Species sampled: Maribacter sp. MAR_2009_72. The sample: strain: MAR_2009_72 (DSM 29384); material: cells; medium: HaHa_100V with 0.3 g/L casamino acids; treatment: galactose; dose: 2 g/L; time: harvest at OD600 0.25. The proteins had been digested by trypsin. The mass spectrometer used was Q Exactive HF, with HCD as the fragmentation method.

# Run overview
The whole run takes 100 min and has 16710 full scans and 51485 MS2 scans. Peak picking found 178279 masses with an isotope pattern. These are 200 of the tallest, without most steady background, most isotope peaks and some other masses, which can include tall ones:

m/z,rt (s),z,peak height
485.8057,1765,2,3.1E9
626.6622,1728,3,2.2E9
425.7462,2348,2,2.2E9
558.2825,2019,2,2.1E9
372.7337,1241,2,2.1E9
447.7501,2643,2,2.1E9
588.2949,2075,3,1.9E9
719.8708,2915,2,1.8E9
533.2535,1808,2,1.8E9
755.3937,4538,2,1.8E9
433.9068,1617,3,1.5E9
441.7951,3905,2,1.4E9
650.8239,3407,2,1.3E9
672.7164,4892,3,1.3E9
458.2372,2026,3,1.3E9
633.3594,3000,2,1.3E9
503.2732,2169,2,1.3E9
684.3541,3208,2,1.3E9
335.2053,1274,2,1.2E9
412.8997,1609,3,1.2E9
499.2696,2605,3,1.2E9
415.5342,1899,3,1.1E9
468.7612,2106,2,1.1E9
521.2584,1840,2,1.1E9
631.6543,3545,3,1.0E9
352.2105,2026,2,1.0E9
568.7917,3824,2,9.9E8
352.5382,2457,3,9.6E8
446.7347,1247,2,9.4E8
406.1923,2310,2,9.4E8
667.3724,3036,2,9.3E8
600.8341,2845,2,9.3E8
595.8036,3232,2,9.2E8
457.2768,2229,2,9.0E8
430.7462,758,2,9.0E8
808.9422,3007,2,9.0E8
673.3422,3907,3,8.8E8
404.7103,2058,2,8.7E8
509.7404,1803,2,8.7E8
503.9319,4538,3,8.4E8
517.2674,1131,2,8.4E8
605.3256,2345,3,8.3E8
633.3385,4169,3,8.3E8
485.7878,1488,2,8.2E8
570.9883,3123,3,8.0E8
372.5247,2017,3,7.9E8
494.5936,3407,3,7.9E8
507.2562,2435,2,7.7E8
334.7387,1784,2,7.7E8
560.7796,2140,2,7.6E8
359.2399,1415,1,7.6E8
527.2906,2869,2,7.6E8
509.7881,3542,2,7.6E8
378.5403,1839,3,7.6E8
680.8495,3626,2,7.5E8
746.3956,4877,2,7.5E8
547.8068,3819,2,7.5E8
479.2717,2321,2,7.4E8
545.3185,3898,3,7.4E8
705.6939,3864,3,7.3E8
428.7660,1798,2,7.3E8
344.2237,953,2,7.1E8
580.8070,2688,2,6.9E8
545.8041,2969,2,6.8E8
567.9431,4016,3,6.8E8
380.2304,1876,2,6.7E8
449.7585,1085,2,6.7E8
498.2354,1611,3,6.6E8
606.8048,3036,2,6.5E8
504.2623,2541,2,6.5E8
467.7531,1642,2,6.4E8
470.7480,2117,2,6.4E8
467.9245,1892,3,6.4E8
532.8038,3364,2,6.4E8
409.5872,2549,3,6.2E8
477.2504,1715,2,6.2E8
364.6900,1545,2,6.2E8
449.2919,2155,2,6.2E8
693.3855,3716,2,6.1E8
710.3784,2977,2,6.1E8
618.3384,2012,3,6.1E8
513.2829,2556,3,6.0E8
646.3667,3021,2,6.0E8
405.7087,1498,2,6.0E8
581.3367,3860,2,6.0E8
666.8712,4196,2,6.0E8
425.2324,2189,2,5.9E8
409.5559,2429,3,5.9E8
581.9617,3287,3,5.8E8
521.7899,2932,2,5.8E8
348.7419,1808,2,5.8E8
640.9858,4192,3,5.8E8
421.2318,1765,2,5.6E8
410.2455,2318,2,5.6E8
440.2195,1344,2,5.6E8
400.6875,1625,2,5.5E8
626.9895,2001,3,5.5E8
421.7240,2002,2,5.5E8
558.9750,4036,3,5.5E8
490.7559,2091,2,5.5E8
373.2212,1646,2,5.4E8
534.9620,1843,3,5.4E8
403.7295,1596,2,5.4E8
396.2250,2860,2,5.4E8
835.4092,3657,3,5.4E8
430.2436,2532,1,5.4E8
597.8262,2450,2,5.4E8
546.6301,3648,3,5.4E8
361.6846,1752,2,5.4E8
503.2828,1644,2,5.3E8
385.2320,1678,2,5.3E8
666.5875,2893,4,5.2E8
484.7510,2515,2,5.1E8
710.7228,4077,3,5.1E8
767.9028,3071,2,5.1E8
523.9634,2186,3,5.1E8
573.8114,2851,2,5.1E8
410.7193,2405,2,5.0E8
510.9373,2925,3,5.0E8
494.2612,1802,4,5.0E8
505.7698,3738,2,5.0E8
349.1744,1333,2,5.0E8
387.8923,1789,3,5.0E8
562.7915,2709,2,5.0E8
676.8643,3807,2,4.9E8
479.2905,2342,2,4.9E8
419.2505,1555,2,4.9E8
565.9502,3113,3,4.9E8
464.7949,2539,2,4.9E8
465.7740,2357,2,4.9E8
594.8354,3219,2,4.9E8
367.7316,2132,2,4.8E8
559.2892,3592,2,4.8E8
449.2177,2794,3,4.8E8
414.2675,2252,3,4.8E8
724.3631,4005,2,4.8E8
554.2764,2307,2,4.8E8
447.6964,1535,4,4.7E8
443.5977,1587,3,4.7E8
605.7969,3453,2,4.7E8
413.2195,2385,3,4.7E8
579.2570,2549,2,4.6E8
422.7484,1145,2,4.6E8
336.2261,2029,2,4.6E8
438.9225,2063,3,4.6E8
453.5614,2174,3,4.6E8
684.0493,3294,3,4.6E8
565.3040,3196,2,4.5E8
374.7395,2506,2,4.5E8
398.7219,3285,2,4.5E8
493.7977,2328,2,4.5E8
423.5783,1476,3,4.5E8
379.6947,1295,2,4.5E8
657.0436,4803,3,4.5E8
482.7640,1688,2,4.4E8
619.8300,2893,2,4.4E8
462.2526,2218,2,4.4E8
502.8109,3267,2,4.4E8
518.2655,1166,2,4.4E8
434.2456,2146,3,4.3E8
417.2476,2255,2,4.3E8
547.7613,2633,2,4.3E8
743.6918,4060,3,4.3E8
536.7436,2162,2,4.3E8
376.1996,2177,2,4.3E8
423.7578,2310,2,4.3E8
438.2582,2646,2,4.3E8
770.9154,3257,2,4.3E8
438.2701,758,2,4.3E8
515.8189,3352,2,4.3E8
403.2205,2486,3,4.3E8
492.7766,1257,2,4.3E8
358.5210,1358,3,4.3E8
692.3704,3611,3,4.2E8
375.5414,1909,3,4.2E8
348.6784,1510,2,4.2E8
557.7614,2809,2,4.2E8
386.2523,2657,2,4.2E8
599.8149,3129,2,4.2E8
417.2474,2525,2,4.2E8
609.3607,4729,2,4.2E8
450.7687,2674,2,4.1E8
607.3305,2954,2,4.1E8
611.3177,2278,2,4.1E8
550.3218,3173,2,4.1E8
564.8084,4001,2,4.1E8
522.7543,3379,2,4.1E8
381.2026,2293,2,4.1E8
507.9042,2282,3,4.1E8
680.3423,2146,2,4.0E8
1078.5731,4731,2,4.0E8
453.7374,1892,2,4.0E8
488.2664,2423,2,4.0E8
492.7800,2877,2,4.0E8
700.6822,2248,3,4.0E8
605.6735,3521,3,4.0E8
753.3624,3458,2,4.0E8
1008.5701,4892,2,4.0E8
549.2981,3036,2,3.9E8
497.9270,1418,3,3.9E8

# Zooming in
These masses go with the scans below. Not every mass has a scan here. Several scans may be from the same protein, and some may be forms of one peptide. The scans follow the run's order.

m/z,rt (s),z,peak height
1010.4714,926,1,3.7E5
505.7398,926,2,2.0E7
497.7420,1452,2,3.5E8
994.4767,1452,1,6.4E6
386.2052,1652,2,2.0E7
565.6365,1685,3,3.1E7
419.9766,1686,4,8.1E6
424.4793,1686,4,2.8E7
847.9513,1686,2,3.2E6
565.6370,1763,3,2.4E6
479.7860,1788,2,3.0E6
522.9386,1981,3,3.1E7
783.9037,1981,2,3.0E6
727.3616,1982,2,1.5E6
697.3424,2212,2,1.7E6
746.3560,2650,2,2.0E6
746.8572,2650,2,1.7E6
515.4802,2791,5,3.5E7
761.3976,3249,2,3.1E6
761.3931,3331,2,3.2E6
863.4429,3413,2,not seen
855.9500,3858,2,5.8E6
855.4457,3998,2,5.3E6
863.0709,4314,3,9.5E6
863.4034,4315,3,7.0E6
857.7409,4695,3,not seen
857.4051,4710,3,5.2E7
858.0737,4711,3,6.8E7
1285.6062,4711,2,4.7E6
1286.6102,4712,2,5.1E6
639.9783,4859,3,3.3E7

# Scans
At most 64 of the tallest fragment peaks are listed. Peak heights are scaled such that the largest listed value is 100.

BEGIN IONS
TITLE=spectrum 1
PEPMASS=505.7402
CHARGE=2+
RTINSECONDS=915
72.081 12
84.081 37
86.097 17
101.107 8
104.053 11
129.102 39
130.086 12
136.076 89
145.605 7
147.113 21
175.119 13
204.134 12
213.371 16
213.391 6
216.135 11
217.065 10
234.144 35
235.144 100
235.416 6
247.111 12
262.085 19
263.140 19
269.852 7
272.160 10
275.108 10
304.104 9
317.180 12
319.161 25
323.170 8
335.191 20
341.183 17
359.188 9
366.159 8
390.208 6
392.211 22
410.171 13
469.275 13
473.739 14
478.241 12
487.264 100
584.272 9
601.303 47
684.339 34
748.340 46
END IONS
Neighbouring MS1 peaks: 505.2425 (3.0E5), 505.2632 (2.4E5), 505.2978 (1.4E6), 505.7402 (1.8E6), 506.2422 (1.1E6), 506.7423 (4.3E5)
Candidates, best first:
#1 YVM[Oxidation]NPGTGR	99%
Protein: Gliding motility protein GldM (CJ263_10915, A0A223V5I6, Maribacter cobaltidurans)
Matched peaks:
- 175.119: y1
- 390.208: y4
- 487.264: y5
- 601.303: y6
- 748.340: y7
- 263.140: b2
- 410.171: b3
- 584.272: y6-NH3
- 684.339: y7-CH4SO
- 366.159: y7-NH3 2+
- 235.144: a2
- 473.739: prec-CH4SO 2+
- 247.111: internal VM[Oxidation]
- 262.085: internal M[Oxidation]N
- 72.081: imm(V)
- 104.053: imm(M)
- 136.076: imm(Y)

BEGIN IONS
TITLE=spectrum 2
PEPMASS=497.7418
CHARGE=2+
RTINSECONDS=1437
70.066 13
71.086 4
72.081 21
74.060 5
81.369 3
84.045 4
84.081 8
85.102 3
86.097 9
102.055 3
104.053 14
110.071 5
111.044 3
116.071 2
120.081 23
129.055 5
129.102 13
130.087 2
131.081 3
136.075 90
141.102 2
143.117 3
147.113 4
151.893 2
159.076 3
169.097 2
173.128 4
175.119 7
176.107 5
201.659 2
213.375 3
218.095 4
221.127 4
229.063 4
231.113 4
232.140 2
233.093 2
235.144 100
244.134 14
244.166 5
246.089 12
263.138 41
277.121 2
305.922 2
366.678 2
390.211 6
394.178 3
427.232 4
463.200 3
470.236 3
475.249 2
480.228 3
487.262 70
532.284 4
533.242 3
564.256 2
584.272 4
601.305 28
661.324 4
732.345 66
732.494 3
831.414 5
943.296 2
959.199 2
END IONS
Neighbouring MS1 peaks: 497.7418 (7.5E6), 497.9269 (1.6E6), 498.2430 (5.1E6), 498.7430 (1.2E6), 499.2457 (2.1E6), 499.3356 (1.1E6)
Compared with scan 1, the neutral mass is about 16.00 Da lighter. Recurring here: that scan's b2, y1, y4, y5 and y6. Moved by the same mass: that scan's b3 to 394.178, y7 to 732.345.
Candidates, best first:
#1 YVMNPGTGR	99%
Protein: Gliding motility protein GldM (CJ263_10915, A0A223V5I6, Maribacter cobaltidurans)
Matched peaks:
- 175.119: y1
- 232.140: y2
- 390.211: y4
- 487.262: y5
- 244.134: y5 2+
- 601.305: y6
- 732.345: y7
- 366.678: y7 2+
- 831.414: y8
- 263.138: b2
- 394.178: b3
- 470.236: y5-NH3
- 584.272: y6-NH3
- 235.144: a2
- 131.081: internal GT-CO
- 159.076: internal GT
- 218.095: internal MN-CO
- 246.089: internal MN
- 70.066: imm(P)
- 72.081: imm(V)
- 74.060: imm(T)
- 104.053: imm(M)
- 136.075: imm(Y)

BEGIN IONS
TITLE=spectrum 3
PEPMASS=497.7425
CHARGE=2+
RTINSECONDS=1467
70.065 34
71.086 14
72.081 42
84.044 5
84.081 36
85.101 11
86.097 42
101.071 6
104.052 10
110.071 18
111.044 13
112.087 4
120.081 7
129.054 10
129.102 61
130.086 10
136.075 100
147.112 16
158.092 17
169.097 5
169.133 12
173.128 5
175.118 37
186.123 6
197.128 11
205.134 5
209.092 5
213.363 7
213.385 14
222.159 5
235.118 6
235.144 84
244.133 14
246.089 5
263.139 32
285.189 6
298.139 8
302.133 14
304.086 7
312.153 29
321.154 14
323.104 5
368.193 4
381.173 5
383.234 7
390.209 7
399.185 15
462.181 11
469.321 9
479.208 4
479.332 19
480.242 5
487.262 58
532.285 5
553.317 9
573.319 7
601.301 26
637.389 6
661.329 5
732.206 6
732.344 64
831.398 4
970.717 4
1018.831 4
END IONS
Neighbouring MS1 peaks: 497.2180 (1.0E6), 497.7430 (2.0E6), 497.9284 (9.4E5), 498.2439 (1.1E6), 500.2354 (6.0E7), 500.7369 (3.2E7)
Same precursor as scan 2. Recurring here: scan 2's b2, y1, y4, y5, y5 2+, y6, y7 and y8.
Candidates, best first:
#1 YVMNPGTGR	99%
Protein: Gliding motility protein GldM (CJ263_10915, A0A223V5I6, Maribacter cobaltidurans)
Matched peaks:
- 175.118: y1
- 390.209: y4
- 487.262: y5
- 244.133: y5 2+
- 601.301: y6
- 732.344: y7
- 831.398: y8
- 263.139: b2
- 158.092: y1-NH3
- 235.144: a2
- 246.089: internal MN
- 70.065: imm(P)
- 72.081: imm(V)
- 104.052: imm(M)
- 112.087: imm(R-NH3)
- 136.075: imm(Y)

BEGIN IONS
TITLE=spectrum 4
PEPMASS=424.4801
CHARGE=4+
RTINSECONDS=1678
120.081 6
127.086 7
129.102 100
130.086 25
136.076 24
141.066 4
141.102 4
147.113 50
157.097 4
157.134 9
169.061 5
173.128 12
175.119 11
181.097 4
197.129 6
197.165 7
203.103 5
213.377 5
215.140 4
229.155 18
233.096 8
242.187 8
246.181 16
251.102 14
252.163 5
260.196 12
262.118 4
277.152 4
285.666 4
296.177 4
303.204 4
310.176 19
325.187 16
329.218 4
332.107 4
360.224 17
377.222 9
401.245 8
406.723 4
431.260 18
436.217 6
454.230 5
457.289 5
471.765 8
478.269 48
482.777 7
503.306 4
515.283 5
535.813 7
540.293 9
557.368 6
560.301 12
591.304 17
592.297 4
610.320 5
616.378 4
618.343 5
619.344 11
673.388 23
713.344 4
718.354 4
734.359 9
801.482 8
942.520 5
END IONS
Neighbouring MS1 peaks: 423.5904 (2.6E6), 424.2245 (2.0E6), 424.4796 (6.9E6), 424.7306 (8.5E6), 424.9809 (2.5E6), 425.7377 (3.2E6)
Candidates, best first:
#1 KLSEGTDYKLEAGGVK	99%
Protein: Gliding motility protein GldM (CJ263_10915, A0A223V5I6, Maribacter cobaltidurans)
Matched peaks:
- 147.113: y1
- 246.181: y2
- 303.204: y3
- 360.224: y4
- 431.260: y5
- 560.301: y6
- 673.388: y7
- 801.482: y8
- 401.245: y8 2+
- 482.777: y9 2+
- 540.293: y10 2+
- 242.187: b2
- 329.218: b3
- 515.283: b5
- 129.102: y1-H2O
- 130.086: y1-NH3
- 229.155: y2-NH3
- 610.320: y12-H2O 2+
- 718.354: y14-H2O 2+
- 713.344: b7-H2O
- 136.076: imm(Y)

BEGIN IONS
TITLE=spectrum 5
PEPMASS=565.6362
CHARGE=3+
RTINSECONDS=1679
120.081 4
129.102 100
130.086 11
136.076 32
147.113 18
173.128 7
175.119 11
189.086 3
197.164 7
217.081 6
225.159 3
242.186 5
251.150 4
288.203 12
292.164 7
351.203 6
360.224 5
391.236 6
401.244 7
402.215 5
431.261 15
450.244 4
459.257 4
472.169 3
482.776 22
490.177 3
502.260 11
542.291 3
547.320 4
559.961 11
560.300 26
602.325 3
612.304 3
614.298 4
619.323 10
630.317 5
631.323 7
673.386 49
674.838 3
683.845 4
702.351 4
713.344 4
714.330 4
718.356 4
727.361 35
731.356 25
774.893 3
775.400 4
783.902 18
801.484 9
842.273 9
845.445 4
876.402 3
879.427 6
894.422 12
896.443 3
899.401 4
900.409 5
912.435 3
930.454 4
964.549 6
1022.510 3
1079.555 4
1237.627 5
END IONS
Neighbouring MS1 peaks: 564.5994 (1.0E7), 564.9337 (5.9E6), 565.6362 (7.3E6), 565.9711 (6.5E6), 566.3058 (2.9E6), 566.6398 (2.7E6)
Same neutral mass as scan 4, at another charge and at about the same time. Recurring here: that scan's y1, y4, y5, y6, y7, y8, y8 2+ and y9 2+.
Candidates, best first:
#1 KLSEGTDYKLEAGGVK	99%
Protein: Gliding motility protein GldM (CJ263_10915, A0A223V5I6, Maribacter cobaltidurans)
Matched peaks:
- 147.113: y1
- 360.224: y4
- 431.261: y5
- 560.300: y6
- 673.386: y7
- 801.484: y8
- 401.244: y8 2+
- 964.549: y9
- 482.776: y9 2+
- 619.323: y12 2+
- 683.845: y13 2+
- 727.361: y14 2+
- 783.902: y15 2+
- 242.186: b2
- 731.356: b7
- 894.422: b8
- 1022.510: b9
- 774.893: b15 2+
- 129.102: y1-H2O
- 130.086: y1-NH3
- 542.291: y6-H2O
- 674.838: y13-H2O 2+
- 718.356: y14-H2O 2+
- 225.159: b2-NH3
- 713.344: b7-H2O
- 714.330: b7-NH3
- 876.402: b8-H2O
- 559.961: prec-NH3 3+
- 189.086: internal SE-CO
- 217.081: internal SE
- 292.164: internal YK
- 136.076: imm(Y)
- 775.400: b15 2+ M+1

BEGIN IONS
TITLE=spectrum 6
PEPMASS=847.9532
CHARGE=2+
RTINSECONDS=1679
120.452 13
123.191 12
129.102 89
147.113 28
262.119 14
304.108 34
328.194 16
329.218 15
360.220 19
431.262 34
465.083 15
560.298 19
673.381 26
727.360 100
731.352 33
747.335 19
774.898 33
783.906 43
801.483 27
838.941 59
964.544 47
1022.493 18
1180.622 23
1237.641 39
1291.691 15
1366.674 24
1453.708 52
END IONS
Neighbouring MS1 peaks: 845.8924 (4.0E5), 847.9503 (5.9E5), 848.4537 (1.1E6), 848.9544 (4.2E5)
The same neutral mass as scan 4, at another charge and at about the same time. Shared peaks include that scan's b3, y1, y4, y5, y6, y7 and y8.
Candidates, best first:
#1 KLSEGTDYKLEAGGVK	99%
Protein: Gliding motility protein GldM (CJ263_10915, A0A223V5I6, Maribacter cobaltidurans)
Matched peaks:
- 147.113: y1
- 360.220: y4
- 431.262: y5
- 560.298: y6
- 673.381: y7
- 801.483: y8
- 964.544: y9
- 1180.622: y11
- 1237.641: y12
- 1366.674: y13
- 1453.708: y14
- 727.360: y14 2+
- 783.906: y15 2+
- 329.218: b3
- 731.352: b7
- 774.898: b15 2+
- 129.102: y1-H2O
- 838.941: prec-H2O 2+

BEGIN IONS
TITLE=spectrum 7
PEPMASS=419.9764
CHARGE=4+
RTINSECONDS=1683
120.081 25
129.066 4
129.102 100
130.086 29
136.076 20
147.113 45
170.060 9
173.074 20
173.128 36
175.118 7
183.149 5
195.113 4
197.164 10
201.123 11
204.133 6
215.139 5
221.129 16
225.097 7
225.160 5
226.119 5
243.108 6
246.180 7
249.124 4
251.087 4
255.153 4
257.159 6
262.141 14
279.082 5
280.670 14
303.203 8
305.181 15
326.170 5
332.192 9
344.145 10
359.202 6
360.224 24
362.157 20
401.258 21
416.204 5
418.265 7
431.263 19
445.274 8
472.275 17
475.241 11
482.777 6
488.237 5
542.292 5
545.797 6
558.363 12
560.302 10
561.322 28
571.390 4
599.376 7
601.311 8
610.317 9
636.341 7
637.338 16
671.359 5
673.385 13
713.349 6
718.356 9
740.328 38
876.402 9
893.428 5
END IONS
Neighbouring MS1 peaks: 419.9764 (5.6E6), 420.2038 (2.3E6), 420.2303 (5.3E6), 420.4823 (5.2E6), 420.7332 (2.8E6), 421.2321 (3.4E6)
Candidates, best first:
#1 KLSEGT[Dehydrated]DYKLEAGGVK	40%
#2 KLSEGTD[Dehydrated]YKLEAGGVK	35%
#3 KLSE[Dehydrated]GTDYKLEAGGVK	10%
#4 KLS[Dehydrated]EGTDYKLEAGGVK	5%
Too few site-determining ions to place the modification firmly.
Protein: Gliding motility protein GldM (CJ263_10915, A0A223V5I6, Maribacter cobaltidurans)
Matched peaks (first sequence):
- 147.113: y1
- 246.180: y2
- 303.203: y3
- 360.224: y4
- 431.263: y5
- 560.302: y6
- 673.385: y7
- 482.777: y9 2+
- 610.317: y12 2+
- 718.356: y14 2+
- 713.349: b7
- 876.402: b8
- 129.102: y1-H2O
- 130.086: y1-NH3
- 542.292: y6-H2O
- 601.311: y12-H2O 2+
- 225.160: b2-NH3
- 136.076: imm(Y)

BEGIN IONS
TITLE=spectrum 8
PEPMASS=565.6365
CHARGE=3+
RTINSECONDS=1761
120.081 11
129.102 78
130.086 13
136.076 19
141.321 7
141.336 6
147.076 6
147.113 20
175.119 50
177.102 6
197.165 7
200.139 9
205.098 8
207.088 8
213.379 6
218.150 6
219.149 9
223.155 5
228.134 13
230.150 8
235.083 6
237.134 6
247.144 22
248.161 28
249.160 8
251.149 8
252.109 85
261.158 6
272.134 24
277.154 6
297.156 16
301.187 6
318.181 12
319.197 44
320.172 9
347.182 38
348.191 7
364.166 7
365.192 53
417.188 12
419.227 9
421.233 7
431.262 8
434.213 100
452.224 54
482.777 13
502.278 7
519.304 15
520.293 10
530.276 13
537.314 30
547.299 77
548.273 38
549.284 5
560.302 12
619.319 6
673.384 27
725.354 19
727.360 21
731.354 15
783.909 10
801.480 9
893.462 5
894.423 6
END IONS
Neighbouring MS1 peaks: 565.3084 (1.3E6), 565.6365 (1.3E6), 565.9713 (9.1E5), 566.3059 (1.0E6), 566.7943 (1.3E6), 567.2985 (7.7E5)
The same precursor as scan 5. Recurring here: scan 5's y5, y6, y7, y8, y9 2+, y12 2+, y14 2+ and y15 2+.
Candidates, best first:
#1 KLSEGTDYKLEAGGVK	99%
Protein: Gliding motility protein GldM (CJ263_10915, A0A223V5I6, Maribacter cobaltidurans)
Matched peaks:
- 147.113: y1
- 431.262: y5
- 560.302: y6
- 673.384: y7
- 801.480: y8
- 482.777: y9 2+
- 619.319: y12 2+
- 727.360: y14 2+
- 783.909: y15 2+
- 731.354: b7
- 894.423: b8
- 725.354: b14 2+
- 129.102: y1-H2O
- 130.086: y1-NH3
- 136.076: imm(Y)

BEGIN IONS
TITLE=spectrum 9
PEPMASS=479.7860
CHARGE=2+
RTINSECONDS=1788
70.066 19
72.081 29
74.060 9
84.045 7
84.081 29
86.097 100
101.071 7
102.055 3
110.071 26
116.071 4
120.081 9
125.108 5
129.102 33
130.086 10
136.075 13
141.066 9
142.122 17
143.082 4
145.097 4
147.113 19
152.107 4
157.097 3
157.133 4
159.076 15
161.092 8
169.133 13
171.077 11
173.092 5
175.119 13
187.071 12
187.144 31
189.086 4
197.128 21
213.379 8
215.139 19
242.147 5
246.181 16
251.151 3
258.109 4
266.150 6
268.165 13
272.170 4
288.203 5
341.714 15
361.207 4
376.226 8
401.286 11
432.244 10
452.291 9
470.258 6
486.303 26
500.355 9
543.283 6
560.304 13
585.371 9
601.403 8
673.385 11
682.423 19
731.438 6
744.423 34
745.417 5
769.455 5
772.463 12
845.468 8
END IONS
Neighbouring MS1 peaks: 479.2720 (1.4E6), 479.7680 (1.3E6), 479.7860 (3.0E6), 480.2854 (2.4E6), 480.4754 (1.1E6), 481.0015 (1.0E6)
Candidates, best first:
#1 LTALQADVK	90%
Protein: Gliding motility protein GldM (CJ263_10915, A0A223V5I6, Maribacter cobaltidurans)
Matched peaks:
- 147.113: y1
- 246.181: y2
- 361.207: y3
- 432.244: y4
- 560.304: y5
- 673.385: y6
- 744.423: y7
- 845.468: y8
- 215.139: b2
- 129.102: y1-H2O
- 130.086: y1-NH3
- 197.128: b2-H2O
- 268.165: b3-H2O
- 187.144: a2
- 145.097: internal TA-CO
- 159.076: internal AD-CO
- 173.092: internal TA
- 187.071: internal AD
- 242.147: internal LQ
- 72.081: imm(V)
- 74.060: imm(T)
- 84.045: imm(Q-NH3)
- 84.081: imm(K-NH3)
- 86.097: imm(L/I)
- 101.071: imm(Q)

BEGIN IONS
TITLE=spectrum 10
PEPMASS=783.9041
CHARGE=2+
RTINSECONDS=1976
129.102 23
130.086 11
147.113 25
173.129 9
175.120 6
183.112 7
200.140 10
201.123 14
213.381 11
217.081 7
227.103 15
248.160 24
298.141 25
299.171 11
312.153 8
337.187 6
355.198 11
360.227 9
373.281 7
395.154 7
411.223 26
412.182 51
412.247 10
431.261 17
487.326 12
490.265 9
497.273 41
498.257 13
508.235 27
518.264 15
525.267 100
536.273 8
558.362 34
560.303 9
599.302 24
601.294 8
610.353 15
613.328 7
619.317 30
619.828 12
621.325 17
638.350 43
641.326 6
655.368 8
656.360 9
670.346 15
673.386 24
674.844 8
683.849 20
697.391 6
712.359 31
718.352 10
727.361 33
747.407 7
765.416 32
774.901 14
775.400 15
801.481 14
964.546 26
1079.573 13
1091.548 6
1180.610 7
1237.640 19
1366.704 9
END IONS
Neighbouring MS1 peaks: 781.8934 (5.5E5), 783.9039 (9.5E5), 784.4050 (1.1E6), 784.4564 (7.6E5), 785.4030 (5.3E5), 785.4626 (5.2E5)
Compared with scan 5, the neutral mass is about 128.09 Da lighter. The peaks in common include scan 5's y5, y6, y7, y8, y9, y12 2+, y13 2+ and y14 2+.
Candidates, best first:
#1 LSEGTDYKLEAGGVK	99%
Protein: Gliding motility protein GldM (CJ263_10915, A0A223V5I6, Maribacter cobaltidurans)
Matched peaks:
- 147.113: y1
- 360.227: y4
- 431.261: y5
- 560.303: y6
- 673.386: y7
- 801.481: y8
- 964.546: y9
- 1079.573: y10
- 1180.610: y11
- 1237.640: y12
- 619.317: y12 2+
- 683.849: y13 2+
- 727.361: y14 2+
- 201.123: b2
- 129.102: y1-H2O
- 130.086: y1-NH3
- 656.360: y7-NH3
- 674.844: y13-H2O 2+
- 718.352: y14-H2O 2+
- 183.112: b2-H2O
- 312.153: b3-H2O
- 173.129: a2
- 774.901: prec-H2O 2+
- 775.400: prec-H2O 2+ M+1

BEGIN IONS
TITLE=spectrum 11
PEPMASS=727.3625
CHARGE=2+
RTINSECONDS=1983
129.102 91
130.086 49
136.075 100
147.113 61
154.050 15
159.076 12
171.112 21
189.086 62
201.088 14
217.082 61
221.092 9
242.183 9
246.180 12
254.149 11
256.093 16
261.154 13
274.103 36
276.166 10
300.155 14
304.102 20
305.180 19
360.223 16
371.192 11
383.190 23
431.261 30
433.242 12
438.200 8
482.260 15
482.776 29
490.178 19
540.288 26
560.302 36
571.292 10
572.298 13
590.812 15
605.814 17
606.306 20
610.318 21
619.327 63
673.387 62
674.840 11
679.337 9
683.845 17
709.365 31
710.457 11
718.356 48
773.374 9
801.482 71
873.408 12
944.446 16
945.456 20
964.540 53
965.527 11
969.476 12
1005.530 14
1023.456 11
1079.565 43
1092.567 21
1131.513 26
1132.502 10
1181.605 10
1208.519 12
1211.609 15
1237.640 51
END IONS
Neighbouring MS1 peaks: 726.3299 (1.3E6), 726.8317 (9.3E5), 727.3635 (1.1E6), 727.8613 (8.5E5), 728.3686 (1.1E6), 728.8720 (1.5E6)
Compared with scan 10, this peptide measures about 113.08 Da lighter. The two peak together, so the shorter may have broken off the longer in the ion source. Shared peaks include that scan's y6, y7, y8, y9, y10, y12, y12 2+ and y13 2+.
Candidates, best first:
#1 SEGTDYKLEAGGVK	99%
Protein: Gliding motility protein GldM (CJ263_10915, A0A223V5I6, Maribacter cobaltidurans)
Matched peaks:
- 147.113: y1
- 246.180: y2
- 360.223: y4
- 431.261: y5
- 560.302: y6
- 673.387: y7
- 801.482: y8
- 964.540: y9
- 482.776: y9 2+
- 1079.565: y10
- 540.288: y10 2+
- 590.812: y11 2+
- 1237.640: y12
- 619.327: y12 2+
- 683.845: y13 2+
- 217.082: b2
- 274.103: b3
- 490.178: b5
- 1023.456: b9
- 129.102: y1-H2O
- 130.086: y1-NH3
- 610.318: y12-H2O 2+
- 674.840: y13-H2O 2+
- 256.093: b3-H2O
- 189.086: a2
- 718.356: prec-H2O 2+
- 159.076: internal GT
- 201.088: internal EA
- 371.192: internal LEAG
- 136.075: imm(Y)

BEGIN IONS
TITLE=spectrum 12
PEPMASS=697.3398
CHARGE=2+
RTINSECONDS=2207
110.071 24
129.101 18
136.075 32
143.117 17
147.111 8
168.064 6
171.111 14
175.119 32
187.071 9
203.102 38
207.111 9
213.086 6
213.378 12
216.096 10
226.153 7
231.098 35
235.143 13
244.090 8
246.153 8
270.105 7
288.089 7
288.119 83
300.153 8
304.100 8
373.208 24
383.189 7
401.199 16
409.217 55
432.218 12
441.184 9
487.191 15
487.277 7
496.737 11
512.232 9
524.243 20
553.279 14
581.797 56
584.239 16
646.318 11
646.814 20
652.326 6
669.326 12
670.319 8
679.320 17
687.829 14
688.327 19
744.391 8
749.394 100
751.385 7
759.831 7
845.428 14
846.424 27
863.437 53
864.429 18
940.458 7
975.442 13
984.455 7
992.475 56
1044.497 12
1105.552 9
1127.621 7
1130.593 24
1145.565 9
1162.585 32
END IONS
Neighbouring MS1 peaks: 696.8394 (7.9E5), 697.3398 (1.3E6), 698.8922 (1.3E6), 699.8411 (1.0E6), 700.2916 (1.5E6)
Candidates, best first:
#1 TEGLEDPKDYAR	90%
Protein: Gliding motility protein GldM (CJ263_10915, A0A223V5I6, Maribacter cobaltidurans)
Matched peaks:
- 175.119: y1
- 246.153: y2
- 409.217: y3
- 524.243: y4
- 749.394: y6
- 864.429: y7
- 646.814: y11 2+
- 231.098: b2
- 288.119: b3
- 401.199: b4
- 846.424: y7-H2O
- 975.442: y8-H2O
- 1145.565: y10-H2O
- 213.086: b2-H2O
- 270.105: b3-H2O
- 383.189: b4-H2O
- 512.232: b5-H2O
- 203.102: a2
- 373.208: a4
- 688.327: prec-H2O 2+
- 143.117: internal GL-CO
- 171.111: internal GL
- 187.071: internal EG
- 226.153: internal PK
- 300.153: internal EGL
- 136.075: imm(Y)

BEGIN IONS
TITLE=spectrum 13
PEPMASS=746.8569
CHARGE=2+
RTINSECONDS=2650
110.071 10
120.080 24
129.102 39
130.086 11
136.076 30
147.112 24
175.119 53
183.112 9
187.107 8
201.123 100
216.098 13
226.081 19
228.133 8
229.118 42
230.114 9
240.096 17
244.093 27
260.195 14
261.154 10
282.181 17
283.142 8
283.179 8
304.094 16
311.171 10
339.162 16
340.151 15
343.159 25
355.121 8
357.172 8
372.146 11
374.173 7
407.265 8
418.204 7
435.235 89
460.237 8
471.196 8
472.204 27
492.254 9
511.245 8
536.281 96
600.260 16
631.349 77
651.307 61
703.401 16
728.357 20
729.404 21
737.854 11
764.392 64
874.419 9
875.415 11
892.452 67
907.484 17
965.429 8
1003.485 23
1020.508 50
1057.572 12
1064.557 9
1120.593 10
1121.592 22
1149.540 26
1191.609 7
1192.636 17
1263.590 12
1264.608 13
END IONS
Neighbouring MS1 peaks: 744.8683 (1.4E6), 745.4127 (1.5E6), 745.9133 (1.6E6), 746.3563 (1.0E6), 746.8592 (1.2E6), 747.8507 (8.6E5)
Candidates, best first:
#1 DLNEQQLDTPYR via the M+1 peak	99%
Matched peaks:
- 175.119: y1
- 435.235: y3
- 536.281: y4
- 651.307: y5
- 764.392: y6
- 892.452: y7
- 1020.508: y8
- 1149.540: y9
- 1263.590: y10
- 229.118: b2
- 343.159: b3
- 472.204: b4
- 600.260: b5
- 418.204: y3-NH3
- 875.415: y7-NH3
- 1003.485: y8-NH3
- 201.123: a2
- 216.098: internal NE-CO
- 226.081: internal NE-H2O
- 228.133: internal LN
- 244.093: internal NE
- 136.076: imm(Y)

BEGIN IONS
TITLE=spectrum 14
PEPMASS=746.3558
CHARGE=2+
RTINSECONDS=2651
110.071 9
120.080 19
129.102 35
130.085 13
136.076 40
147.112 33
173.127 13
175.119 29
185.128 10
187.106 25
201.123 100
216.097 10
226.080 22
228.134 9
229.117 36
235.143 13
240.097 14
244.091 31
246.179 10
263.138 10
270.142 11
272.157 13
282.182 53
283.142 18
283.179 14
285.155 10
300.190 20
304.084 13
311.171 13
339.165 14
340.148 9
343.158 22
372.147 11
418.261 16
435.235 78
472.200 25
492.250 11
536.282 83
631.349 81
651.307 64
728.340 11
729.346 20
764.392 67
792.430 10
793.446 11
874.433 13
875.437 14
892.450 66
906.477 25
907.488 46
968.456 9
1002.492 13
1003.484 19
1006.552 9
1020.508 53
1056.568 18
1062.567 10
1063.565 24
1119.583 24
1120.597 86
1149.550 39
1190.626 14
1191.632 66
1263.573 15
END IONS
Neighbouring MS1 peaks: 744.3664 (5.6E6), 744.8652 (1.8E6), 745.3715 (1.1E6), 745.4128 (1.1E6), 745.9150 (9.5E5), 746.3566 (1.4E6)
Candidates, best first:
#1 DLNEQQLDTPYR	99%
Matched peaks:
- 175.119: y1
- 435.235: y3
- 536.282: y4
- 651.307: y5
- 764.392: y6
- 892.450: y7
- 1020.508: y8
- 1149.550: y9
- 229.117: b2
- 343.158: b3
- 472.200: b4
- 874.433: y7-H2O
- 1002.492: y8-H2O
- 1003.484: y8-NH3
- 201.123: a2
- 216.097: internal NE-CO
- 226.080: internal NE-H2O
- 228.134: internal LN
- 244.091: internal NE
- 372.147: internal NEQ
- 136.076: imm(Y)
- 875.437: y7-H2O M+1

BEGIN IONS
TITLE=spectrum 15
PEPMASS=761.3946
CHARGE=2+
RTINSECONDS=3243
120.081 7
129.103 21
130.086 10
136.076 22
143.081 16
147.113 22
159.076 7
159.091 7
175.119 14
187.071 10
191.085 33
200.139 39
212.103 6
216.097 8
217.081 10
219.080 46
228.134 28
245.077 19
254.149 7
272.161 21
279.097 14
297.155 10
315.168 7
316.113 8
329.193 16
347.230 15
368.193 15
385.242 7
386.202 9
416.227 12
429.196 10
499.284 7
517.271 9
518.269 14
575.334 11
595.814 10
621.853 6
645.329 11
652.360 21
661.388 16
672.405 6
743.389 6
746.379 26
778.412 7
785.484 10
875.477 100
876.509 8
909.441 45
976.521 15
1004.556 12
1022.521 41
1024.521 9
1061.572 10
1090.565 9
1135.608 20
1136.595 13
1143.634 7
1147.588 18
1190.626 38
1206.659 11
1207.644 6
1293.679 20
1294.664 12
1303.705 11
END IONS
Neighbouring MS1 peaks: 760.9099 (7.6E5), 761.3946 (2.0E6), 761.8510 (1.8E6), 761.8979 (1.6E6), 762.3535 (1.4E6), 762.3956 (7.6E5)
Candidates, best first:
#1 SMLEGELTSQVSLK	99%
Protein: Gliding motility protein GldM (CJ263_10915, A0A223V5I6, Maribacter cobaltidurans)
Matched peaks:
- 147.113: y1
- 347.230: y3
- 661.388: y6
- 1004.556: y9
- 1061.572: y10
- 1190.626: y11
- 595.814: y11 2+
- 1303.705: y12
- 652.360: y12 2+
- 219.080: b2
- 129.103: y1-H2O
- 130.086: y1-NH3
- 191.085: a2
- 297.155: internal SQV-H2O
- 315.168: internal SQV
- 316.113: internal EGE
- 429.196: internal LEGE
Probably mixed in: DEMGNTPFLNAASR/2 at m/z 761.85, with y1 175.119, b2 245.077, y5 518.269, y8 875.477, y9 976.521, y10 1090.565, y11 1147.588

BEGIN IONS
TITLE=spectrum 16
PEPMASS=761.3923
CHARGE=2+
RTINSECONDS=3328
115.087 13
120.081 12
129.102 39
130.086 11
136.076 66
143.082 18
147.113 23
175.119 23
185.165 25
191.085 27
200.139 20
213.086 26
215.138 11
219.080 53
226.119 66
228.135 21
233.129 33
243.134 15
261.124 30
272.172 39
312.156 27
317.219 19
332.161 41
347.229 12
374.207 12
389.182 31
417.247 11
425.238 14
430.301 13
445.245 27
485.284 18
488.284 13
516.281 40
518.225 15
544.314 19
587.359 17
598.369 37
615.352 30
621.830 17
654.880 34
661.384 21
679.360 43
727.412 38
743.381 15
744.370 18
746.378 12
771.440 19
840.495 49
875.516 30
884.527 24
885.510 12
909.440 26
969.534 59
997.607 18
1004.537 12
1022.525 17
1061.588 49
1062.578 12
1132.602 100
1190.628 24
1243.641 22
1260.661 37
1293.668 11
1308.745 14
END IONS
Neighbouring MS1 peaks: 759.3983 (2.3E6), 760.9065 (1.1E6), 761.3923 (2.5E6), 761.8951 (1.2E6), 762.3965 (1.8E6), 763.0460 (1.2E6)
Same precursor as scan 15. Recurring here: scan 15's b2, y1, y3, y6, y10 and y11.
Candidates, best first:
#1 SMLEGELTSQVSLK	95%
Protein: Gliding motility protein GldM (CJ263_10915, A0A223V5I6, Maribacter cobaltidurans)
Matched peaks:
- 147.113: y1
- 347.229: y3
- 661.384: y6
- 875.516: y8
- 1061.588: y10
- 1190.628: y11
- 219.080: b2
- 332.161: b3
- 518.225: b5
- 129.102: y1-H2O
- 130.086: y1-NH3
- 191.085: a2
Probably mixed in: YPQYELELNVPR/2 at m/z 760.89, with y1 175.119, b2 261.124, y2 272.172, b3 389.182, y4 485.284, y5 598.369, y6 727.412, y7 840.495, y8 969.534, y9 1132.602, y10 1260.661

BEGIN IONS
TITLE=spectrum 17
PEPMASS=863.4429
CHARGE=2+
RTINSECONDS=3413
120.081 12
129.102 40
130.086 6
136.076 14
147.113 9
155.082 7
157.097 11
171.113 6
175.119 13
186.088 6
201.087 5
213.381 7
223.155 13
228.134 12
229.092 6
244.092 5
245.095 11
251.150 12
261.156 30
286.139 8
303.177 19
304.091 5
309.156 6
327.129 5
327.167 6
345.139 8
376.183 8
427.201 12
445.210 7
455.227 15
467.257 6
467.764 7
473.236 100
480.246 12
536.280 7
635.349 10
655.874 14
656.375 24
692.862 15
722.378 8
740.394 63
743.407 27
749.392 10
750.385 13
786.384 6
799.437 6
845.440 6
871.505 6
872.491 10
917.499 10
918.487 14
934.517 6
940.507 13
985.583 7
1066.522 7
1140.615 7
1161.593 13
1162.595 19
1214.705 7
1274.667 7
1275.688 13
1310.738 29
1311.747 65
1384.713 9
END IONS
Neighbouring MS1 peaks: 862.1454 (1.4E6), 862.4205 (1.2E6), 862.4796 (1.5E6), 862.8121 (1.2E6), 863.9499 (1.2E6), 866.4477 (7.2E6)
Candidates, best first:
#1 GVANPM[Oxidation]SISIPGIPDNK	99%
Protein: Gliding motility protein GldM (CJ263_10915, A0A223V5I6, Maribacter cobaltidurans)
Matched peaks:
- 147.113: y1
- 261.156: y2
- 376.183: y3
- 473.236: y4
- 740.394: y7
- 940.507: y9
- 1140.615: y11
- 1384.713: y13
- 692.862: y13 2+
- 157.097: b2
- 228.134: b3
- 786.384: b8
- 130.086: y1-NH3
- 455.227: y4-H2O
- 722.378: y7-H2O
- 1066.522: b11-NH3
- 129.102: a2
- 327.129: internal PDN
- 445.210: internal PM[Oxidation]SI
- 480.246: internal PGIPD

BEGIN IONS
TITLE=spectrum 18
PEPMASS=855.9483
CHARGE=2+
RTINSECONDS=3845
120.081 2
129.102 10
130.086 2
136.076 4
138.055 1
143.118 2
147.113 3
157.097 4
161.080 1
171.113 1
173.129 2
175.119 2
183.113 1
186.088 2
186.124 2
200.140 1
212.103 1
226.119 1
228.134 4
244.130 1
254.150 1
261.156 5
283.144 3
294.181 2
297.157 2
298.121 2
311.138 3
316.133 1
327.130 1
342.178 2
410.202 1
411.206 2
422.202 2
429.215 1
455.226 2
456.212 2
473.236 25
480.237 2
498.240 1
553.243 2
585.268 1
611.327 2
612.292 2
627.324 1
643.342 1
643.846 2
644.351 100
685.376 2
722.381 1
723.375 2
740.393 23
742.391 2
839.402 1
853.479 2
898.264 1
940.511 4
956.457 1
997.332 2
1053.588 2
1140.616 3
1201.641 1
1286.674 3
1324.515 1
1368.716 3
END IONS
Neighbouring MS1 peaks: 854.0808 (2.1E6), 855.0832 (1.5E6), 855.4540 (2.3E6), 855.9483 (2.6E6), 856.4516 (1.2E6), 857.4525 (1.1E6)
Candidates, best first:
#1 GVANPMSISIPGIPDNK via the M+1 peak	99%
Protein: Gliding motility protein GldM (CJ263_10915, A0A223V5I6, Maribacter cobaltidurans)
Matched peaks:
- 147.113: y1
- 261.156: y2
- 473.236: y4
- 643.342: y6
- 740.393: y7
- 853.479: y8
- 940.511: y9
- 1053.588: y10
- 1140.616: y11
- 1368.716: y13
- 157.097: b2
- 228.134: b3
- 342.178: b4
- 130.086: y1-NH3
- 244.130: y2-NH3
- 455.226: y4-H2O
- 456.212: y4-NH3
- 722.381: y7-H2O
- 723.375: y7-NH3
- 422.202: b5-NH3
- 553.243: b6-NH3
- 839.402: b9-H2O
- 129.102: a2
- 200.140: a3
- 298.121: internal PMS-H2O
- 316.133: internal PMS
- 327.130: internal PDN
- 429.215: internal PMSI
- 644.351: y6 M+1

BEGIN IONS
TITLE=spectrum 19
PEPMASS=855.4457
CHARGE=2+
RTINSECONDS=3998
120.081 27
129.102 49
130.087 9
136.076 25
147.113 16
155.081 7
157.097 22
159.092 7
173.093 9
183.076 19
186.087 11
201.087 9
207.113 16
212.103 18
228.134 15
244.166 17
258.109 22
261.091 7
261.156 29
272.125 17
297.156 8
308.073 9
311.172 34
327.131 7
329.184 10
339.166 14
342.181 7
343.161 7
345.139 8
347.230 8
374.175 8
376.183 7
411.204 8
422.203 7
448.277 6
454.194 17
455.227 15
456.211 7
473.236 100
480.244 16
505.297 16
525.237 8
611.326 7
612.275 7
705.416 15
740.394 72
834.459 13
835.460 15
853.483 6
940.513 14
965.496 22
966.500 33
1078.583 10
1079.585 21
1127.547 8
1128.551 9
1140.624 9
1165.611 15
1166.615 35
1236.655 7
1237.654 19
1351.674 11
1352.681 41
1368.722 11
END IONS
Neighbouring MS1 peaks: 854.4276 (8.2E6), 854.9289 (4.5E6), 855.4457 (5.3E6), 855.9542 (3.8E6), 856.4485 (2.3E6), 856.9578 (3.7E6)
Against scan 17, the neutral mass is about 15.99 Da lighter. Recurring here: that scan's b3, y1, y2, y3, y4, y7, y9 and y11. Shifted by that mass: that scan's y13 to 1368.722.
Candidates, best first:
#1 GVANPMSISIPGIPDNK	99%
Protein: Gliding motility protein GldM (CJ263_10915, A0A223V5I6, Maribacter cobaltidurans)
Matched peaks:
- 147.113: y1
- 261.156: y2
- 376.183: y3
- 473.236: y4
- 740.394: y7
- 853.483: y8
- 940.513: y9
- 1140.624: y11
- 1368.722: y13
- 157.097: b2
- 228.134: b3
- 342.181: b4
- 1237.654: b13
- 130.087: y1-NH3
- 455.227: y4-H2O
- 456.211: y4-NH3
- 835.460: y8-H2O
- 422.203: b5-NH3
- 129.102: a2
- 155.081: internal PG
- 186.087: internal AN
- 212.103: internal NP
- 327.131: internal PDN
- 480.244: internal PGIPD
Probably mixed in: EAGVDASLMESLGTSIK/2 at m/z 854.43, with b2 201.087, b3 258.109, y3 347.230, y4 448.277, y5 505.297, y7 705.416, y8 834.459, y9 965.496, y10 1078.583, y11 1165.611, y12 1236.655, y13 1351.674

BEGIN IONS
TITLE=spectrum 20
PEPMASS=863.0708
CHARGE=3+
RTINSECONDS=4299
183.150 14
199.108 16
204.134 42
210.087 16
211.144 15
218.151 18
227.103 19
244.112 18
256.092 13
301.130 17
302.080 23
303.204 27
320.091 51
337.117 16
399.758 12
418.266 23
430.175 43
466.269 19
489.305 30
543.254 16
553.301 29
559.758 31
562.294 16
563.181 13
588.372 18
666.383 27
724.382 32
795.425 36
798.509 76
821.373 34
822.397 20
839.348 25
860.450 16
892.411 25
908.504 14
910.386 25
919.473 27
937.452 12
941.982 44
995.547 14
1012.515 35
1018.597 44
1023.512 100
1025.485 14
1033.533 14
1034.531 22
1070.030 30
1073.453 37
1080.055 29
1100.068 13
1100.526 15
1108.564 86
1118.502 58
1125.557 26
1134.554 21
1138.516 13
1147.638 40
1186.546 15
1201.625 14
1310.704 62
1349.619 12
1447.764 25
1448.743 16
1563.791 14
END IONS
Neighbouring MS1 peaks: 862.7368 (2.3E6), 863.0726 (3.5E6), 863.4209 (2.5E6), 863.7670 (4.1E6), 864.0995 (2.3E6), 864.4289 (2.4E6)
Candidates, best first:
#1 DGM[Oxidation]QDWINYHYEGYPLVASLAK via the M+1 peak	98%
Protein: Gliding motility protein GldM (CJ263_10915, A0A223V5I6, Maribacter cobaltidurans)
Matched peaks:
- 218.151: y2
- 418.266: y4
- 489.305: y5
- 588.372: y6
- 798.509: y8
- 399.758: y8 2+
- 1018.597: y10
- 1147.638: y11
- 1310.704: y12
- 1447.764: y13
- 724.382: y13 2+
- 919.473: y16 2+
- 1012.515: y17 2+
- 1070.030: y18 2+
- 320.091: b3
- 563.181: b5
- 1125.557: y19-NH3 2+
- 256.092: b3-CH4SO
- 302.080: b3-H2O
- 430.175: internal QDW
- 543.254: internal QDWI

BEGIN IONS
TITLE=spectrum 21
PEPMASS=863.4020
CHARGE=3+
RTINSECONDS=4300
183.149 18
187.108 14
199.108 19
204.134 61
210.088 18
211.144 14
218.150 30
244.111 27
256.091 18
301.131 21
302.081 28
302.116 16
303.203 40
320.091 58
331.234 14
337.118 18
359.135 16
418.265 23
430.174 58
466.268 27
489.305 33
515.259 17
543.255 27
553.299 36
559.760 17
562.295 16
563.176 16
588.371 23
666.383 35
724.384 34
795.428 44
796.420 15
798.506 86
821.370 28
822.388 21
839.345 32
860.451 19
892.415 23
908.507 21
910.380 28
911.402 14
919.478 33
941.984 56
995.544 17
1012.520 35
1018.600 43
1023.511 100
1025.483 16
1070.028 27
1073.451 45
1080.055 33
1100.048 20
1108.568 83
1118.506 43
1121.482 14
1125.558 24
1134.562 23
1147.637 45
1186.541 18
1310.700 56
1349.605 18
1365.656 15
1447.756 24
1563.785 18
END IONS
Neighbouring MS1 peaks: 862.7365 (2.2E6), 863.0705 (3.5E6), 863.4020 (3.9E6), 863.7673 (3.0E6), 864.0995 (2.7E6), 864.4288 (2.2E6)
Candidates, best first:
#1 DGM[Oxidation]QDWINYHYEGYPLVASLAK via the M+2 peak	90%
#2 DGM[Oxidation]Q[Deamidated]DWINYHYEGYPLVASLAK via the M+1 peak	5%
A deamidated peptide is hard to tell from a heavier isotope of the unmodified one.
Protein: Gliding motility protein GldM (CJ263_10915, A0A223V5I6, Maribacter cobaltidurans)
Matched peaks (first sequence):
- 218.150: y2
- 331.234: y3
- 418.265: y4
- 489.305: y5
- 588.371: y6
- 798.506: y8
- 1018.600: y10
- 1147.637: y11
- 1310.700: y12
- 1447.756: y13
- 724.384: y13 2+
- 919.478: y16 2+
- 1012.520: y17 2+
- 1070.028: y18 2+
- 320.091: b3
- 563.176: b5
- 1125.558: y19-NH3 2+
- 256.091: b3-CH4SO
- 302.081: b3-H2O
- 430.174: internal QDW
- 543.255: internal QDWI

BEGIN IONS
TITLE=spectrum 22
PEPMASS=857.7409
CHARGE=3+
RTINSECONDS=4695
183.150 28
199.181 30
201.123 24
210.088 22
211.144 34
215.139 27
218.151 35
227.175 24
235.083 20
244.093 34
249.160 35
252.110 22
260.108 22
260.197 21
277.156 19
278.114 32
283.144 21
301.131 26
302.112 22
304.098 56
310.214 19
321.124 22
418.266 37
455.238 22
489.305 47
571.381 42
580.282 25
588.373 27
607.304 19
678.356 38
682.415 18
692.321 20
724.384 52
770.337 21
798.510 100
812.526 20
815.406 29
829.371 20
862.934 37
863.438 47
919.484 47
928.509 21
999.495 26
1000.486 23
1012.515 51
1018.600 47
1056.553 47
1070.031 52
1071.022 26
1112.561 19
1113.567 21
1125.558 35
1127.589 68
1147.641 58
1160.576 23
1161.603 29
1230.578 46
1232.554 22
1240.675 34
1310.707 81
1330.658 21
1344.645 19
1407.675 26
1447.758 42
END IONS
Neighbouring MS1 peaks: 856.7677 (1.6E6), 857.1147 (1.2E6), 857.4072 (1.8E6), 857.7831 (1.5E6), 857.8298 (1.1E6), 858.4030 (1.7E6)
Candidates, best first:
#1 DGMQDWINYHYEGYPLVASLAK via the M+1 peak	99%
Protein: Gliding motility protein GldM (CJ263_10915, A0A223V5I6, Maribacter cobaltidurans)
Matched peaks:
- 218.151: y2
- 418.266: y4
- 489.305: y5
- 588.373: y6
- 798.510: y8
- 1018.600: y10
- 1147.641: y11
- 1310.707: y12
- 1447.758: y13
- 724.384: y13 2+
- 862.934: y15 2+
- 919.484: y16 2+
- 1012.515: y17 2+
- 1070.031: y18 2+
- 304.098: b3
- 201.123: y2-NH3
- 1125.558: y19-NH3 2+
- 310.214: internal PLV
- 863.438: y15 2+ M+1

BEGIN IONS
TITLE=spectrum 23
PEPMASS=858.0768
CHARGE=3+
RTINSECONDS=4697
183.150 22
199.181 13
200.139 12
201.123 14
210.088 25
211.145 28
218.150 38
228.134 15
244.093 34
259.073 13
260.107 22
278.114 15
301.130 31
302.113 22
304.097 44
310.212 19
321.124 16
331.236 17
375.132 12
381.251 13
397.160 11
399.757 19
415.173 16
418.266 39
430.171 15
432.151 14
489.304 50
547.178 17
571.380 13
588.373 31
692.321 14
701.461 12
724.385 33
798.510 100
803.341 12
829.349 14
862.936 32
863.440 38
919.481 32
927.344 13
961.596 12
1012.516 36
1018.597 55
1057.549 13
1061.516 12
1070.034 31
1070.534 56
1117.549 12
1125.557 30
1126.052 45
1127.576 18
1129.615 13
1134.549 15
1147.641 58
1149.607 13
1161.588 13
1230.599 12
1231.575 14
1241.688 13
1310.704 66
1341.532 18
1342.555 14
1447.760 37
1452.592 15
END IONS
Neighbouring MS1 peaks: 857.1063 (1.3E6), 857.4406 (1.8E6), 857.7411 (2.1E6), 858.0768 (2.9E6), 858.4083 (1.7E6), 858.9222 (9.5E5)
Candidates, best first:
#1 DGMQDWINYHYEGYPLVASLAK via the M+2 peak	99%
Protein: Gliding motility protein GldM (CJ263_10915, A0A223V5I6, Maribacter cobaltidurans)
Matched peaks:
- 218.150: y2
- 331.236: y3
- 418.266: y4
- 489.304: y5
- 588.373: y6
- 701.461: y7
- 798.510: y8
- 399.757: y8 2+
- 1018.597: y10
- 1147.641: y11
- 1310.704: y12
- 1447.760: y13
- 724.385: y13 2+
- 862.936: y15 2+
- 919.481: y16 2+
- 1012.516: y17 2+
- 1070.034: y18 2+
- 304.097: b3
- 432.151: b4
- 547.178: b5
- 200.139: y2-H2O
- 201.123: y2-NH3
- 1061.516: y18-NH3 2+
- 1125.557: y19-NH3 2+
- 183.150: internal PL-CO
- 211.145: internal PL
- 228.134: internal IN
- 244.093: internal QD
- 260.107: internal MQ
- 278.114: internal NY
- 301.130: internal YH
- 302.113: internal DW
- 310.212: internal PLV
- 375.132: internal MQD
- 381.251: internal PLVA
- 415.173: internal NYH
- 430.171: internal QDW
- 863.440: y15 2+ M+1
- 1070.534: y18 2+ M+1
- 1126.052: y19-NH3 2+ M+1

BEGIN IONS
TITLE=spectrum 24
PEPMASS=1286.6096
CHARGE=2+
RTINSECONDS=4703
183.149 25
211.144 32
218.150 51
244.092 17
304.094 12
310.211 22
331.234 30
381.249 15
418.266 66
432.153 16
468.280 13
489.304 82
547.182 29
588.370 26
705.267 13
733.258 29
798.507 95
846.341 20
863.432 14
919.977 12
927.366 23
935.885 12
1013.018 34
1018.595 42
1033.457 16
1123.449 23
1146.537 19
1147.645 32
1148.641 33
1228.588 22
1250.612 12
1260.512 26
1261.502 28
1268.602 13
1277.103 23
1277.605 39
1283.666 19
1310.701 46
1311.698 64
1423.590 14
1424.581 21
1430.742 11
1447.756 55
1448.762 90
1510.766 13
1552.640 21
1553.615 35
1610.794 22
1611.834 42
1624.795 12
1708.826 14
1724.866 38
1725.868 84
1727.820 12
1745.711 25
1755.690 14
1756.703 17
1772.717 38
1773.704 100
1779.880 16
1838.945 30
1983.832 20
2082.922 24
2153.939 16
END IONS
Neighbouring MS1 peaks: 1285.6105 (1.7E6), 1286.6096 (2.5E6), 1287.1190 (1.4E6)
Candidates, best first:
#1 DGMQDWIN[Deamidated]YHYEGYPLVASLAK via the M+1 peak	55%
#2 DGMQDWINYHYEGYPLVASLAK via the M+2 peak	35%
A deamidated peptide is hard to tell from a heavier isotope of the unmodified one.
Protein: Gliding motility protein GldM (CJ263_10915, A0A223V5I6, Maribacter cobaltidurans)
Matched peaks (first sequence):
- 218.150: y2
- 331.234: y3
- 418.266: y4
- 489.304: y5
- 588.370: y6
- 798.507: y8
- 1018.595: y10
- 1147.645: y11
- 1310.701: y12
- 1447.756: y13
- 1610.794: y14
- 1725.868: y15
- 863.432: y15 2+
- 1838.945: y16
- 919.977: y16 2+
- 1013.018: y17 2+
- 1228.588: y21 2+
- 304.094: b3
- 432.153: b4
- 547.182: b5
- 733.258: b6
- 846.341: b7
- 1261.502: b10
- 1424.581: b11
- 1553.615: b12
- 1773.704: b14
- 935.885: b15 2+
- 1983.832: b16
- 2082.922: b17
- 2153.939: b18
- 1430.742: y13-NH3
- 1708.826: y15-NH3
- 1755.690: b14-H2O
- 927.366: b15-NH3 2+
- 705.267: a6
- 1277.103: prec-H2O 2+
- 1277.605: prec-NH3 2+
- 183.149: internal PL-CO
- 211.144: internal PL
- 244.092: internal QD
- 310.211: internal PLV
- 381.249: internal PLVA
- 468.280: internal PLVAS
- 1148.641: y11 M+1
- 1311.698: y12 M+1
- 1448.762: y13 M+1
- 1756.703: b14-H2O M+1

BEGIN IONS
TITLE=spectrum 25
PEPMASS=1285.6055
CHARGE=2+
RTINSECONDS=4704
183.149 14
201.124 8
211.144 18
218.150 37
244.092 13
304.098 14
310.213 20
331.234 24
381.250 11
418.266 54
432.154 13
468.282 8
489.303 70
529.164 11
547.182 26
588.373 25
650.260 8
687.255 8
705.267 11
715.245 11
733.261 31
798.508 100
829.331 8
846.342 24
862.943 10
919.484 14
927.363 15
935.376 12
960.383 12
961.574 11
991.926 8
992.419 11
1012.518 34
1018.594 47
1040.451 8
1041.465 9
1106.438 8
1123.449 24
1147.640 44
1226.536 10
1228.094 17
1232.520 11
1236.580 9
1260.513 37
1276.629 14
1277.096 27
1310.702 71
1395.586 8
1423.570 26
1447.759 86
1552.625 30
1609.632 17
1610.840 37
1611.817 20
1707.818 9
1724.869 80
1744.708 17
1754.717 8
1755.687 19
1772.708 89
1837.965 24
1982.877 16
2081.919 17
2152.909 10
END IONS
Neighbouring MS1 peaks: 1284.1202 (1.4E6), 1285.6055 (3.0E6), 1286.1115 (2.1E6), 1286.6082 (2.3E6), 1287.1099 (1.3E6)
Candidates, best first:
#1 DGMQDWINYHYEGYPLVASLAK	99%
Protein: Gliding motility protein GldM (CJ263_10915, A0A223V5I6, Maribacter cobaltidurans)
Matched peaks:
- 218.150: y2
- 331.234: y3
- 418.266: y4
- 489.303: y5
- 588.373: y6
- 798.508: y8
- 961.574: y9
- 1018.594: y10
- 1147.640: y11
- 1310.702: y12
- 1447.759: y13
- 1610.840: y14
- 1724.869: y15
- 862.943: y15 2+
- 1837.965: y16
- 919.484: y16 2+
- 1012.518: y17 2+
- 1228.094: y21 2+
- 304.098: b3
- 432.154: b4
- 547.182: b5
- 733.261: b6
- 846.342: b7
- 960.383: b8
- 1123.449: b9
- 1260.513: b10
- 1423.570: b11
- 1552.625: b12
- 1609.632: b13
- 1772.708: b14
- 935.376: b15 2+
- 991.926: b16 2+
- 2081.919: b17
- 1041.465: b17 2+
- 201.124: y2-NH3
- 1707.818: y15-NH3
- 529.164: b5-H2O
- 715.245: b6-H2O
- 829.331: b7-NH3
- 1106.438: b9-NH3
- 1754.717: b14-H2O
- 1755.687: b14-NH3
- 705.267: a6
- 1232.520: a10
- 1395.586: a11
- 1744.708: a14
- 1277.096: prec-NH3 2+
- 183.149: internal PL-CO
- 211.144: internal PL
- 244.092: internal QD
- 310.213: internal PLV
- 381.250: internal PLVA
- 468.282: internal PLVAS
- 992.419: b16 2+ M+1

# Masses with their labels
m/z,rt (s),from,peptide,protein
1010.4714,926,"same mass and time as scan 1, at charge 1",YVM[Oxidation]NPGTGR,Gliding motility protein GldM (A0A223V5I6)
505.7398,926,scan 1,YVM[Oxidation]NPGTGR,Gliding motility protein GldM (A0A223V5I6)
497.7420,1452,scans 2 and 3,YVMNPGTGR,Gliding motility protein GldM (A0A223V5I6)
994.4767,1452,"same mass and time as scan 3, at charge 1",YVMNPGTGR,Gliding motility protein GldM (A0A223V5I6)
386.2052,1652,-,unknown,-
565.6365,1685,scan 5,KLSEGTDYKLEAGGVK,Gliding motility protein GldM (A0A223V5I6)
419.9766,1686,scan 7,KLSEGT[Dehydrated]DYKLEAGGVK (site uncertain),Gliding motility protein GldM (A0A223V5I6)
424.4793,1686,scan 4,KLSEGTDYKLEAGGVK,Gliding motility protein GldM (A0A223V5I6)
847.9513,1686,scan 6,KLSEGTDYKLEAGGVK,Gliding motility protein GldM (A0A223V5I6)
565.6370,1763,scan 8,KLSEGTDYKLEAGGVK,Gliding motility protein GldM (A0A223V5I6)
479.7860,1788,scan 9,LTALQADVK,Gliding motility protein GldM (A0A223V5I6)
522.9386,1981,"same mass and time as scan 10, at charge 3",LSEGTDYKLEAGGVK,Gliding motility protein GldM (A0A223V5I6)
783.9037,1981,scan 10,LSEGTDYKLEAGGVK,Gliding motility protein GldM (A0A223V5I6)
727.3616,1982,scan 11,SEGTDYKLEAGGVK,Gliding motility protein GldM (A0A223V5I6)
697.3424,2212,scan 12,TEGLEDPKDYAR,Gliding motility protein GldM (A0A223V5I6)
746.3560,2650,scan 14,DLNEQQLDTPYR,-
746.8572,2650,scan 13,DLNEQQLDTPYR via the M+1 peak,-
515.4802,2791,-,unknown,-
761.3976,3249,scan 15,SMLEGELTSQVSLK,Gliding motility protein GldM (A0A223V5I6)
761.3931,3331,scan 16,SMLEGELTSQVSLK,Gliding motility protein GldM (A0A223V5I6)
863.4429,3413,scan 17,GVANPM[Oxidation]SISIPGIPDNK,Gliding motility protein GldM (A0A223V5I6)
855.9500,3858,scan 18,GVANPMSISIPGIPDNK via the M+1 peak,Gliding motility protein GldM (A0A223V5I6)
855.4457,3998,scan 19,GVANPMSISIPGIPDNK,Gliding motility protein GldM (A0A223V5I6)
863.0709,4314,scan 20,DGM[Oxidation]QDWINYHYEGYPLVASLAK via the M+1 peak,Gliding motility protein GldM (A0A223V5I6)
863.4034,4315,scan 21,DGM[Oxidation]QDWINYHYEGYPLVASLAK via the M+2 peak,Gliding motility protein GldM (A0A223V5I6)
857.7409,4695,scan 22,DGMQDWINYHYEGYPLVASLAK via the M+1 peak,Gliding motility protein GldM (A0A223V5I6)
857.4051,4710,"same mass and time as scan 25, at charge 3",DGMQDWINYHYEGYPLVASLAK,Gliding motility protein GldM (A0A223V5I6)
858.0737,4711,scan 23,DGMQDWINYHYEGYPLVASLAK via the M+2 peak,Gliding motility protein GldM (A0A223V5I6)
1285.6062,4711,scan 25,DGMQDWINYHYEGYPLVASLAK,Gliding motility protein GldM (A0A223V5I6)
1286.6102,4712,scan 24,DGMQDWIN[Deamidated]YHYEGYPLVASLAK via the M+1 peak (uncertain),Gliding motility protein GldM (A0A223V5I6)
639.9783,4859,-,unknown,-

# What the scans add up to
- Scans 1, 2, 3, 4, 5, 6, 7, 8, 9, 10, 11, 12, 15, 16, 17, 18, 19, 20, 21, 22, 23, 24 and 25: 9 peptides of Gliding motility protein GldM (CJ263_10915, A0A223V5I6, Maribacter cobaltidurans). These scans cover residues 101-112, 176-206, 215-228, 273-288, 344-360 and 376-384 of its 518 residues.